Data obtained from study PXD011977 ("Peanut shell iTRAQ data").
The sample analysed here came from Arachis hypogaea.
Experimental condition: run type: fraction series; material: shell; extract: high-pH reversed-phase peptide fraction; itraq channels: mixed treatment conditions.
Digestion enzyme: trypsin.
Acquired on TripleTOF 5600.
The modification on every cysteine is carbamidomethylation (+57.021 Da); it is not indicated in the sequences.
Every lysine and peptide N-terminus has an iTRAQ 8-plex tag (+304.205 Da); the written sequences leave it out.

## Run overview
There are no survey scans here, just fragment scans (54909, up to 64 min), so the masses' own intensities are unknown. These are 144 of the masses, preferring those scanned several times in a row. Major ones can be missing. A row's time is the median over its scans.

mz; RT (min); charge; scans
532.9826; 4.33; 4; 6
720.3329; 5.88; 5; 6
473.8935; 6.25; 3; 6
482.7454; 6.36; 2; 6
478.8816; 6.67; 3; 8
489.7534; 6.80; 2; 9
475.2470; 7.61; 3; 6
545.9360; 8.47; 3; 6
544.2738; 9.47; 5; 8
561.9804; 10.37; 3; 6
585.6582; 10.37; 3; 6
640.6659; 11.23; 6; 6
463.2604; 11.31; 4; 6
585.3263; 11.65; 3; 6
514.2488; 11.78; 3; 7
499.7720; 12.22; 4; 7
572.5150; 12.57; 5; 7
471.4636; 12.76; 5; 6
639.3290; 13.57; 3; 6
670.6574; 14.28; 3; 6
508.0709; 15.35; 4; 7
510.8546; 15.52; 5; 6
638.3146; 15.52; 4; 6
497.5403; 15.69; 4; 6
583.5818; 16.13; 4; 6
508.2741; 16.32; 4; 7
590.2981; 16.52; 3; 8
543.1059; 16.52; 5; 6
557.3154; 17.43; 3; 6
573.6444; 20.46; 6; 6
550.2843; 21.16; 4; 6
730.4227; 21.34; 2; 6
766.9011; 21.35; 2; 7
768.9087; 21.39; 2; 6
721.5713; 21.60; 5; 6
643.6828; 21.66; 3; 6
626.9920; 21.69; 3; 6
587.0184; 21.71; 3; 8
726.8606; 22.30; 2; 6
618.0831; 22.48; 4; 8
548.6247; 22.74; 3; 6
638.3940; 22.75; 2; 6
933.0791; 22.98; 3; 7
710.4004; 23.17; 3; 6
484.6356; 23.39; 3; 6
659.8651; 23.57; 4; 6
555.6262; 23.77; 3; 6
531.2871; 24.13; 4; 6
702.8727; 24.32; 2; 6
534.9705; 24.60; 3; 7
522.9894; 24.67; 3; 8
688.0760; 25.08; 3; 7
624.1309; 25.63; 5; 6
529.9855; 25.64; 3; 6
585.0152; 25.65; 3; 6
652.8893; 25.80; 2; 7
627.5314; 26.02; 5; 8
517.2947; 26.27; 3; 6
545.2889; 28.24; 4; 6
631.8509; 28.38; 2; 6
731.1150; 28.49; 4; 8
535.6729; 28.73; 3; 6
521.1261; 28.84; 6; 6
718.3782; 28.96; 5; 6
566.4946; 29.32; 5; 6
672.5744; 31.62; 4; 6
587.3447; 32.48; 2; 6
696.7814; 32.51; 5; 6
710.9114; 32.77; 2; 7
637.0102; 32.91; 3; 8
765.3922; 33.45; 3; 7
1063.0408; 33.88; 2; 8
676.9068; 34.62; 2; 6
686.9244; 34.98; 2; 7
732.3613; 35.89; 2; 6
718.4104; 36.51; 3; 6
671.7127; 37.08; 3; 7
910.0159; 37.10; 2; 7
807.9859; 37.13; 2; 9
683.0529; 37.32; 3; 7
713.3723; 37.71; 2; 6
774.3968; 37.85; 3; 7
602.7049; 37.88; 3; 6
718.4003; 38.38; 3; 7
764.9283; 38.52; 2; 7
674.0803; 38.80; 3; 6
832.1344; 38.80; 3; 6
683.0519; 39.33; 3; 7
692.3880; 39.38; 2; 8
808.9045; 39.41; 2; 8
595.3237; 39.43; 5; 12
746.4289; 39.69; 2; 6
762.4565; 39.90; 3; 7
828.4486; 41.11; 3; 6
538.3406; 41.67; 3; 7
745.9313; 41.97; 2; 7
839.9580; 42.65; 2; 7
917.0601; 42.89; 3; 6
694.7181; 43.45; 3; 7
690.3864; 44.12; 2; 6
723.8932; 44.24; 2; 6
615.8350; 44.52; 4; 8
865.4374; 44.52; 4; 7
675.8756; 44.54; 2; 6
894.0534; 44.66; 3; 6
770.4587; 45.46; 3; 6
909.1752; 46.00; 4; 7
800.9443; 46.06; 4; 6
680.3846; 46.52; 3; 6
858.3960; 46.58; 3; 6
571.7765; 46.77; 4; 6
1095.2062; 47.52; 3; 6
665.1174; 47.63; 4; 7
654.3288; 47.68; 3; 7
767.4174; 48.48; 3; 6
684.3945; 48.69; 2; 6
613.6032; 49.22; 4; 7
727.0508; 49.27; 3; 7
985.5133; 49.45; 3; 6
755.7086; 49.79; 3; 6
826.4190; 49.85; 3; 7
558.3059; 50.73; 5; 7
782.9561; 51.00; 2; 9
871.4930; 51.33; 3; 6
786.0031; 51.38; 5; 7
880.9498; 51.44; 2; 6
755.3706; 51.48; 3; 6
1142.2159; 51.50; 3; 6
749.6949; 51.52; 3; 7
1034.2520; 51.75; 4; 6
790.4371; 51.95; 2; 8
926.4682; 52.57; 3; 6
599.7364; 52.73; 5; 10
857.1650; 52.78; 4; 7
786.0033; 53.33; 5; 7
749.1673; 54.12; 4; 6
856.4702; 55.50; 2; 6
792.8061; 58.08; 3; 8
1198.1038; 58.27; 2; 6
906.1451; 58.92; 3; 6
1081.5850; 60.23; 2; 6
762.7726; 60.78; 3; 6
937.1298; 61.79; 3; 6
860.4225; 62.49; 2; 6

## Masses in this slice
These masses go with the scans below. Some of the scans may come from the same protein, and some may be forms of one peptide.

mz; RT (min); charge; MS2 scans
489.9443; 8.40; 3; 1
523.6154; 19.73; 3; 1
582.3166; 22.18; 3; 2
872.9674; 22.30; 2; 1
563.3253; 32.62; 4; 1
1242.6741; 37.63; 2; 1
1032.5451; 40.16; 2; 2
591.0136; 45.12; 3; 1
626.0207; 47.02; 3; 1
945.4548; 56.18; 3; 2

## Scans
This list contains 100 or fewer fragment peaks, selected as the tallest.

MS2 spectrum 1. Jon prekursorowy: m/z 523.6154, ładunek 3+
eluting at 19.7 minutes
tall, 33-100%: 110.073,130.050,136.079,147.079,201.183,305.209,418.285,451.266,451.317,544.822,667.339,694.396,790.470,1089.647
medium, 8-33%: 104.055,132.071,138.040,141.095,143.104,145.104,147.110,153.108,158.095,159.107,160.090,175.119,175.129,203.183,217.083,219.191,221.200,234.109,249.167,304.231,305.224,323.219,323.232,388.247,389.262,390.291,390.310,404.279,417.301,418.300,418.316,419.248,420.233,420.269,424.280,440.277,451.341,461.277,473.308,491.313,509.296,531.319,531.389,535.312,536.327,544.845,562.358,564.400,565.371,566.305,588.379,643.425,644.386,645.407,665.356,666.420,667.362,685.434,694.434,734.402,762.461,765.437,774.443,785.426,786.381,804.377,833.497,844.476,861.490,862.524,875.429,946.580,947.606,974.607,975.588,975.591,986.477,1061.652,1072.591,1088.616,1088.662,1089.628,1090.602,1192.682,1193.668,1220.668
Peak assignments: 175.12 is y1 +R | 451.27 is y3 +YI | 667.34 is y5 +TD | 875.43 is y7 +AH | 418.30 is b1 +I | 565.37 is b2 +F | 694.40 is b3 +E | 765.44 is b4 +A | 158.10 is y1-NH3 | 786.38 is y6-H2O | 986.48 is y8-H2O | 666.42 is a3 | 110.07 is immonium H | 136.08 is immonium Y
Leading candidate: IFEAHTDYIR
Confidence: 60%
Protein: Coatomer subunit beta' (Ahy_B09g094791, A0A444XC74), if the peptide is right

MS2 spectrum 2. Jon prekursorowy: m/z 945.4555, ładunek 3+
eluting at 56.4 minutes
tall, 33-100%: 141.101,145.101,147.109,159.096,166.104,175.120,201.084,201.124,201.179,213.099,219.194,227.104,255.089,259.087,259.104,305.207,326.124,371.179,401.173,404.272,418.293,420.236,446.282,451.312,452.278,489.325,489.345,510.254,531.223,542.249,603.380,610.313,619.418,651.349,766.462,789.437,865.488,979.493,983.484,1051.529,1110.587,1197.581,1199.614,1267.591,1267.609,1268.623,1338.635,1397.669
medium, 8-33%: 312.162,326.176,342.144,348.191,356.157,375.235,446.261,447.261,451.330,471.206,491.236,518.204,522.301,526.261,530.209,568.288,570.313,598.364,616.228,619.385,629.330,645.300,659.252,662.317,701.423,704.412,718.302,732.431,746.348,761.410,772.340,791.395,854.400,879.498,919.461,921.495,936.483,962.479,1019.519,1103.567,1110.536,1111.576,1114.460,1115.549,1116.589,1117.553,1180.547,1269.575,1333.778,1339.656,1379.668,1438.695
Peak assignments: 175.12 is y1 +R | 375.24 is y3 +SL | 522.30 is y4 +F | 651.35 is y5 +E | 326.18 is y5 2+ | 865.49 is y7 +TI | 1197.58 is y10 +SMN | 1268.62 is y11 +A | 1397.67 is y12 +E | 418.29 is b1 +L | 489.33 is b2 +A | 603.38 is b3 +N | 732.43 is b4 +E | 789.44 is b5 +G | 1051.53 is b7 +FD | 1267.61 is b9 +TD | 1338.64 is b10 +A | 962.48 is y8-NH3 | 1180.55 is y10-NH3 | 1379.67 is y12-H2O | 348.19 is internal-FSL
Leading candidate: LANEGFDTDAVEASMNTIEFSLR
Confidence: 99%
Protein: Peptidase M16C associated domain-containing protein (Ahy_A09g044769, A0A445BKQ6)

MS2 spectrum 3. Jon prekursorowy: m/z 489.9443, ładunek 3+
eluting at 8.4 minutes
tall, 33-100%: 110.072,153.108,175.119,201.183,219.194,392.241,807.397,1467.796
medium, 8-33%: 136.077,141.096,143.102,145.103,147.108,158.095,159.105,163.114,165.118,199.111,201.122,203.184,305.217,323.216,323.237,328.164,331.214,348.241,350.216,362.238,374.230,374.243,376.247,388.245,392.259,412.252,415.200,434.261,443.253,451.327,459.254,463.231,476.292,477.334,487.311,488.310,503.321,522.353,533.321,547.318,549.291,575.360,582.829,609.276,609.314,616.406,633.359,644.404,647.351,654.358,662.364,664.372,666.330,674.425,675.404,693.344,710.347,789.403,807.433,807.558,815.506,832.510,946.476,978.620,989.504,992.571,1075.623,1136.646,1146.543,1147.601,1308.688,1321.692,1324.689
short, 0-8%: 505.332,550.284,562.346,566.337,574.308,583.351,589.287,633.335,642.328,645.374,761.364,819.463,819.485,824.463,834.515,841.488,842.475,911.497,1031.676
Peak assignments: 175.12 is y1 +R | 710.35 is y6 | 807.40 is y7 +P | 392.24 is b1 +S | 505.33 is b2 +I | 331.21 is b3 2+ +R | 547.32 is b7 2+ | 582.83 is b8 2+ +A | 647.35 is b9 2+ +E | 158.10 is y1-NH3 | 789.40 is y7-H2O | 946.48 is y8-NH3 | 487.31 is b2-H2O | 644.40 is b3-NH3 | 1075.62 is b7-H2O | 477.33 is a2
Leading candidate: SIRPTFSAER
Confidence: 90%
Protein: Coatomer subunit beta' (Ahy_B09g094791, A0A444XC74)

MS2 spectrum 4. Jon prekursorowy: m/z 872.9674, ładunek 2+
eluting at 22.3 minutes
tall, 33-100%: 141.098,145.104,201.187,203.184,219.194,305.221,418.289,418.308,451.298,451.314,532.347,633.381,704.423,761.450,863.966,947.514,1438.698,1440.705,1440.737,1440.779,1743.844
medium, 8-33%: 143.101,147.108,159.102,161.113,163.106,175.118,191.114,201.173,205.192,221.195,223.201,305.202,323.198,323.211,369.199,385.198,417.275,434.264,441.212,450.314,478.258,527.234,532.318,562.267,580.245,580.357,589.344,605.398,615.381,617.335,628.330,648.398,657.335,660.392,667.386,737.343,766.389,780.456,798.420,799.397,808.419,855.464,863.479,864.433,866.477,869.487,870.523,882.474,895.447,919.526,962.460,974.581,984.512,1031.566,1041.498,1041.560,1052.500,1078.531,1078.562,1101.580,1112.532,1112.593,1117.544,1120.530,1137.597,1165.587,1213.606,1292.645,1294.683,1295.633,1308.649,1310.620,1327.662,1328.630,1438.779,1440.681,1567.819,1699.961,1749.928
Peak assignments: 451.31 is y1 +K | 580.36 is y2 +E | 667.39 is y3 +S | 798.42 is y4 +M | 984.51 is y5 +W | 1112.59 is y7 +AG | 1213.61 is y8 +T | 1327.66 is y9 +N | 418.29 is b1 +L | 532.35 is b2 +N | 633.38 is b3 +T | 704.42 is b4 +A | 761.45 is b5 +G | 947.51 is b6 +W | 1078.56 is b7 +M | 1165.59 is b8 +S | 1310.62 is y9-NH3 | 615.38 is b3-H2O | 605.40 is a3 | 919.53 is a6 | 1137.60 is a8 | 863.97 is prec-H2O 2+
Leading candidate: LNTAGWMSEK
Confidence: 99%
Protein: Peptidase M16C associated domain-containing protein (Ahy_A09g044769, A0A445BKQ6)

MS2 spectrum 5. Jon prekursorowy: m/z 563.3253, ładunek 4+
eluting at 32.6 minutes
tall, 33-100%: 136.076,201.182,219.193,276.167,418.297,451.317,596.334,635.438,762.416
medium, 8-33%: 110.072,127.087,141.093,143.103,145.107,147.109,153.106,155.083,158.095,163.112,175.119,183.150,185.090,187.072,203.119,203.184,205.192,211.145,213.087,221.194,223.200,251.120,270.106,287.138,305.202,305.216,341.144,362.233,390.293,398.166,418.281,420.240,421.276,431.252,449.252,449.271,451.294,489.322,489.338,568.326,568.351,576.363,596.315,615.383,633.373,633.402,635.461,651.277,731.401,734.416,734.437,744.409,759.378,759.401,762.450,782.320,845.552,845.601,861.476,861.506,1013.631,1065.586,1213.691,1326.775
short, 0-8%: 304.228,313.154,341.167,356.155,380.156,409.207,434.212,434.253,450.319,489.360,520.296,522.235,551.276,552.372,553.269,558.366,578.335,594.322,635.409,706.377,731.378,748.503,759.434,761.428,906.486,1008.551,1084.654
Peak assignments: 451.32 is y1 +K | 635.44 is y3 +AL | 418.30 is b1 +L | 489.34 is b2 +A | 576.36 is b3 +S | 762.42 is b5 +GE | 861.51 is b6 +V | 1008.55 is b7 +F | 1065.59 is b8 +G | 558.37 is b3-H2O | 615.38 is b4-H2O | 744.41 is b5-H2O | 734.44 is a5 | 270.11 is internal-GPD | 341.14 is internal-PDQ | 398.17 is internal-GPDQ
Leading candidate: LASGEVFGPDQPIALK
Confidence: 99%
Protein: Malate dehydrogenase [NADP], chloroplastic (Ahy_B09g098555, A0A444XRL1)

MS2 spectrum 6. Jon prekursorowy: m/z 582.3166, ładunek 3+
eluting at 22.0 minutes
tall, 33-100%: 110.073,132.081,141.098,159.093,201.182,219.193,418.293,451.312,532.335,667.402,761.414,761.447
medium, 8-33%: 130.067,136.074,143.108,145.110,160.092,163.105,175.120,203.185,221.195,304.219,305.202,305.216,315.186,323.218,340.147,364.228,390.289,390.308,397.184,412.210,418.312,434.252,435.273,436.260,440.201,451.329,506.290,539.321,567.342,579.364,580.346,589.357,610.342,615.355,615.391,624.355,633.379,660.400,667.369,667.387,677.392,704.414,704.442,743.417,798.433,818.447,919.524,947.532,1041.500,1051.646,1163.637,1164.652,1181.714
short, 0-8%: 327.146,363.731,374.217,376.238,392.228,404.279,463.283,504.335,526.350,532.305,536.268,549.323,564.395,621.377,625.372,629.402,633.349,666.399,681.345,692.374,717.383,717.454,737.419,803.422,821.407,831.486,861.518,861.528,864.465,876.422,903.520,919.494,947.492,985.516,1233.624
Same neutral mass as scan 4, at another charge and at about the same time. Recurring here: that scan's b3, b4, b5, b6, y1, y2, y3 and y4.
Peak assignments: 451.31 is y1 +K | 580.35 is y2 +E | 667.39 is y3 +S | 798.43 is y4 +M | 418.29 is b1 +L | 532.34 is b2 +N | 633.38 is b3 +T | 704.41 is b4 +A | 761.45 is b5 +G | 947.53 is b6 +W | 743.42 is b5-H2O | 390.31 is a1 | 504.34 is a2 | 919.52 is a6 | 159.09 is immonium W
Leading candidate: LNTAGWMSEK
Confidence: 99%
Protein: Peptidase M16C associated domain-containing protein (Ahy_A09g044769, A0A445BKQ6)

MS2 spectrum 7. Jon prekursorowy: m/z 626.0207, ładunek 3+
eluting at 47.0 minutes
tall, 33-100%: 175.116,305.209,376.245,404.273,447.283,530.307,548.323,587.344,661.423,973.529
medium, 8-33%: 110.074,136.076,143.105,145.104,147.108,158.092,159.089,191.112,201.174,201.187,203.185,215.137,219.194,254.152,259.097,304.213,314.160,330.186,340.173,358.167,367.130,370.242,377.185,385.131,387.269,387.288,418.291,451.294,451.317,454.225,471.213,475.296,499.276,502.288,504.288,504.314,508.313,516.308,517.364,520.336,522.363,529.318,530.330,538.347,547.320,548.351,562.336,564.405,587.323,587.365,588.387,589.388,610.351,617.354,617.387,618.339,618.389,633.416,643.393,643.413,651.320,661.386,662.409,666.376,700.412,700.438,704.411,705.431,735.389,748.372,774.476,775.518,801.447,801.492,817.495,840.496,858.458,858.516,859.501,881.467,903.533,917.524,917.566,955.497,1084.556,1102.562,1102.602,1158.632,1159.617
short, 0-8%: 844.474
Peak assignments: 175.12 is y1 +R | 387.27 is y3 +LV | 516.31 is y4 +E | 587.34 is y5 +A | 700.44 is y6 +L | 801.49 is y7 +T | 858.52 is y8 +G | 973.53 is y9 +D | 1102.56 is y10 +E | 376.25 is b1 +A | 447.28 is b2 +A | 548.32 is b3 +T | 661.42 is b4 +L | 903.53 is b6 +IE | 158.09 is y1-NH3 | 370.24 is y3-NH3 | 499.28 is y4-NH3 | 840.50 is y8-H2O | 955.50 is y9-H2O | 1084.56 is y10-H2O | 530.33 is b3-H2O | 643.41 is b4-H2O | 1158.63 is b9-H2O | 520.34 is a3 | 633.42 is a4 | 305.21 is whole tag
Leading candidate: AATLIEDGTLAELVR
Confidence: 99%
Protein: Xylose isomerase (Ahy_B03g064806, A0A445A0D9)

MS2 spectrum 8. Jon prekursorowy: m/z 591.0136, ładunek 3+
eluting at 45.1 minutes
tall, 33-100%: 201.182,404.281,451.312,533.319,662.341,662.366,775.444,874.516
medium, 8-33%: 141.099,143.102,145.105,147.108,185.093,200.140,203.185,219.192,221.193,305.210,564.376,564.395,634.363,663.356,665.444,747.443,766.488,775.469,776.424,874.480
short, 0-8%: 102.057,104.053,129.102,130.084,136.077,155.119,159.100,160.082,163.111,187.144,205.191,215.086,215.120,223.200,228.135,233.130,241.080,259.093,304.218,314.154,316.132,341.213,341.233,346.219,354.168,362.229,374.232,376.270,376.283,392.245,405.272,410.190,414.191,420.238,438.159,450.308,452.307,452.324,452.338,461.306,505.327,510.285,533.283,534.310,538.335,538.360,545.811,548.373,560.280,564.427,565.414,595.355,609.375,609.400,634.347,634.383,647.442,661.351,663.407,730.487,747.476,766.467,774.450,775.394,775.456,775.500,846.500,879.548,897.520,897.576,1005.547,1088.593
Peak assignments: 451.31 is y1 +K | 564.40 is y2 +L | 665.44 is y3 +T | 766.49 is y4 +T | 897.52 is y5 +M | 404.28 is b1 +V | 533.32 is b2 +E | 662.37 is b3 +E | 775.46 is b4 +L | 874.52 is b5 +V | 1005.55 is b6 +M | 647.44 is y3-H2O | 1088.59 is b7-H2O | 376.28 is a1 | 505.33 is a2 | 634.36 is a3 | 104.05 is immonium M | 305.21 is whole tag
Leading candidate: VEELVMTTLK
Confidence: 99%
Protein: Peptidase M16C associated domain-containing protein (Ahy_A09g044769, A0A445BKQ6)

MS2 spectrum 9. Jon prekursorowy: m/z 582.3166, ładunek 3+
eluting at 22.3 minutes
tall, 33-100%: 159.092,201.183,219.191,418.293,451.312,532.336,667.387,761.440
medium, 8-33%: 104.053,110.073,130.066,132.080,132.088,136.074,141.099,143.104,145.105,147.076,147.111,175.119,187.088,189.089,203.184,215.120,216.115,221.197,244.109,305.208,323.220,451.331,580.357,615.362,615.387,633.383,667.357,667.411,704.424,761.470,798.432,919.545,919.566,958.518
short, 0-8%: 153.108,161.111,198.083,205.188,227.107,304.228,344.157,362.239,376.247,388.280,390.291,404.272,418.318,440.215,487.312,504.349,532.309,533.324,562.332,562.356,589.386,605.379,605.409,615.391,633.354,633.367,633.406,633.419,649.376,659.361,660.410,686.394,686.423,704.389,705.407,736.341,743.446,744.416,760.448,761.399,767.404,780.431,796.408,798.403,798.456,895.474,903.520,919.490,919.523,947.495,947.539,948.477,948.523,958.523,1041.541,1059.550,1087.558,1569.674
Same precursor as scan 6 and at about the same time. The peaks in common include that scan's b2, b3, b4, b5, y1, y2, y3 and y4.
Peak assignments: 451.31 is y1 +K | 580.36 is y2 +E | 667.39 is y3 +S | 798.43 is y4 +M | 418.29 is b1 +L | 532.34 is b2 +N | 633.38 is b3 +T | 704.42 is b4 +A | 761.44 is b5 +G | 649.38 is y3-H2O | 744.42 is b5-NH3 | 344.16 is internal-NTAG | 104.05 is immonium M | 159.09 is immonium W | 305.21 is whole tag
Leading candidate: LNTAGWMSEK
Confidence: 99%
Protein: Peptidase M16C associated domain-containing protein (Ahy_A09g044769, A0A445BKQ6)

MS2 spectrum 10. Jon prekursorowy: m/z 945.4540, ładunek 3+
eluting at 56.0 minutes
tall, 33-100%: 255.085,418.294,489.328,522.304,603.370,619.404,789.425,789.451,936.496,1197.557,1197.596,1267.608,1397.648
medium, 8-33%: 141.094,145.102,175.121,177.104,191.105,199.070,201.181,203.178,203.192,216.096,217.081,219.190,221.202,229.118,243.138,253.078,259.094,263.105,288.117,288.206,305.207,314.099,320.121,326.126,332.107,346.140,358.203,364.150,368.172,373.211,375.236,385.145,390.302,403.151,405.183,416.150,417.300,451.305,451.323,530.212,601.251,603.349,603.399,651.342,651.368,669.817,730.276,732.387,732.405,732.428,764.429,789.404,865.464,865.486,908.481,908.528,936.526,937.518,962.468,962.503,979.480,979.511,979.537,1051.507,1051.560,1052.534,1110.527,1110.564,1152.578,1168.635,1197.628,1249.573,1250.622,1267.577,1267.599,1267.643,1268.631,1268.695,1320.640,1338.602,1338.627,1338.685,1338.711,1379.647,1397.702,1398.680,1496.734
The same precursor as scan 2 and at about the same time. The peaks in common include scan 2's y1, y3, y4, y5, y7, y10, y11 and y12.
Peak assignments: 175.12 is y1 +R | 288.21 is y2 +L | 375.24 is y3 +S | 522.30 is y4 +F | 651.34 is y5 +E | 764.43 is y6 +I | 865.49 is y7 +T | 979.51 is y8 +N | 1110.56 is y9 +M | 1197.60 is y10 +S | 1268.63 is y11 +A | 1397.65 is y12 +E | 1496.73 is y13 +V | 418.29 is b1 +L | 489.33 is b2 +A | 603.37 is b3 +N | 732.43 is b4 +E | 789.45 is b5 +G | 936.50 is b6 +F | 1152.58 is b8 +DT | 1267.61 is b9 +D | 1338.63 is b10 +A | 358.20 is y3-NH3 | 962.50 is y8-NH3 | 1250.62 is y11-H2O | 1379.65 is y12-H2O | 1320.64 is b10-H2O | 390.30 is a1 | 199.07 is internal-DT-H2O | 216.10 is internal-NT | 217.08 is internal-DT | 229.12 is internal-VE | 288.12 is internal-TDA | 314.10 is internal-DTD-H2O | 320.12 is internal-GFD | 332.11 is internal-DTD | 346.14 is internal-FDT-H2O | 364.15 is internal-FDT
Leading candidate: LANEGFDTDAVEASMNTIEFSLR
Confidence: 99%
Protein: Peptidase M16C associated domain-containing protein (Ahy_A09g044769, A0A445BKQ6)

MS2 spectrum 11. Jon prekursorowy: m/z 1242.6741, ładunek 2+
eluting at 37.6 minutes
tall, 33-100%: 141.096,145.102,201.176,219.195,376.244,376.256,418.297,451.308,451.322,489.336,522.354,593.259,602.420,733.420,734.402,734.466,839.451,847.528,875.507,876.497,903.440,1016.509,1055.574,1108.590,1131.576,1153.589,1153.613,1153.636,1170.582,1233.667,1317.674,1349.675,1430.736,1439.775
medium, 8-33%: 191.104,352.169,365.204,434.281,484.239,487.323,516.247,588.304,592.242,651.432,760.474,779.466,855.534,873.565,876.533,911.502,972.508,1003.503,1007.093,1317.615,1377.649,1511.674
Peak assignments: 451.32 is y1 +K | 522.35 is y2 +A | 847.53 is y5 +LPD | 1439.78 is y10 | 376.24 is b1 +A | 489.34 is b2 +I | 602.42 is b3 +I | 760.47 is b5 +GT | 873.57 is b6 +I | 1233.67 is prec-H2O 2+
Leading candidate: AIIGTIGDVDSYQLPDAK
Confidence: 99%
Protein: Peptidase M16C associated domain-containing protein (Ahy_A09g044769, A0A445BKQ6)

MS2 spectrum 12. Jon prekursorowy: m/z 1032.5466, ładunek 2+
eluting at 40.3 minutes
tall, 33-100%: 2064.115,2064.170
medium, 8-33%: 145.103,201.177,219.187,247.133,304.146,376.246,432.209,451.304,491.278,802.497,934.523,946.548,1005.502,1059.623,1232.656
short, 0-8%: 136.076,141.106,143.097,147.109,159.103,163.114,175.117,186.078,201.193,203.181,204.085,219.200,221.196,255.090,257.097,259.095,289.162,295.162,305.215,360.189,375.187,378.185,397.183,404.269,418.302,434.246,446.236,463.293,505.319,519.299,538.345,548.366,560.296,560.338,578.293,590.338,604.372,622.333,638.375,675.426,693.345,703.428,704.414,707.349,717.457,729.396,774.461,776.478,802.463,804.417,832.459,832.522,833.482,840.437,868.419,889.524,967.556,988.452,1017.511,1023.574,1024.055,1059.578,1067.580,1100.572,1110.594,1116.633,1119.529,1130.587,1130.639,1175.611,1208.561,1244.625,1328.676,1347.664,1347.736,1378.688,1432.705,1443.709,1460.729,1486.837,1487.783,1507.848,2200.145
Peak assignments: 175.12 is y1 +R | 707.35 is y6 | 1005.50 is y9 +GQI | 1232.66 is y11 +IN | 1347.66 is y12 +D | 1460.73 is y13 +L | 376.25 is b1 +A | 491.28 is b2 +D | 604.37 is b3 +L | 717.46 is b4 +L | 832.46 is b5 +D | 1116.63 is b8 +ING | 1443.71 is y13-NH3 | 1486.84 is b11-H2O | 1487.78 is b11-NH3 | 1024.06 is prec-NH3 2+ | 2064.12 is prec | 305.22 is whole tag
Leading candidate: ADLLDINGQIFAEQGR
Confidence: 99%
Protein: Malate dehydrogenase [NADP], chloroplastic (Ahy_B09g098555, A0A444XRL1)

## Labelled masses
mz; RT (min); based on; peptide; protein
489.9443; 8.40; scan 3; SIRPTFSAER; Coatomer subunit beta' (A0A444XC74)
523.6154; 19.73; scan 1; IFEAHTDYIR (uncertain); Coatomer subunit beta' (A0A444XC74), if the peptide is right
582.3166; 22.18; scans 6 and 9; LNTAGWMSEK; Peptidase M16C associated domain-containing protein (A0A445BKQ6)
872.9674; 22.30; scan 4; LNTAGWMSEK; Peptidase M16C associated domain-containing protein (A0A445BKQ6)
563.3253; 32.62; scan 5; LASGEVFGPDQPIALK; Malate dehydrogenase [NADP], chloroplastic (A0A444XRL1)
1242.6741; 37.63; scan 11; AIIGTIGDVDSYQLPDAK; Peptidase M16C associated domain-containing protein (A0A445BKQ6)
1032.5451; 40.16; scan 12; ADLLDINGQIFAEQGR; Malate dehydrogenase [NADP], chloroplastic (A0A444XRL1)
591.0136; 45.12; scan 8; VEELVMTTLK; Peptidase M16C associated domain-containing protein (A0A445BKQ6)
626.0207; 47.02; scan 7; AATLIEDGTLAELVR; Xylose isomerase (A0A445A0D9)
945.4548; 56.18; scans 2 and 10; LANEGFDTDAVEASMNTIEFSLR; Peptidase M16C associated domain-containing protein (A0A445BKQ6)

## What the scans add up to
- Scans 2, 4, 6, 8, 9, 10 and 11: 4 peptides of Peptidase M16C associated domain-containing protein (Ahy_A09g044769, A0A445BKQ6). These scans cover residues 467-476, 478-500, 799-808 and 995-1012 of its 1086 residues.
- Scans 5 and 12: 2 peptides of Malate dehydrogenase [NADP], chloroplastic (Ahy_B09g098555, A0A444XRL1). These scans cover residues 114-129 and 189-204 of its 439 residues.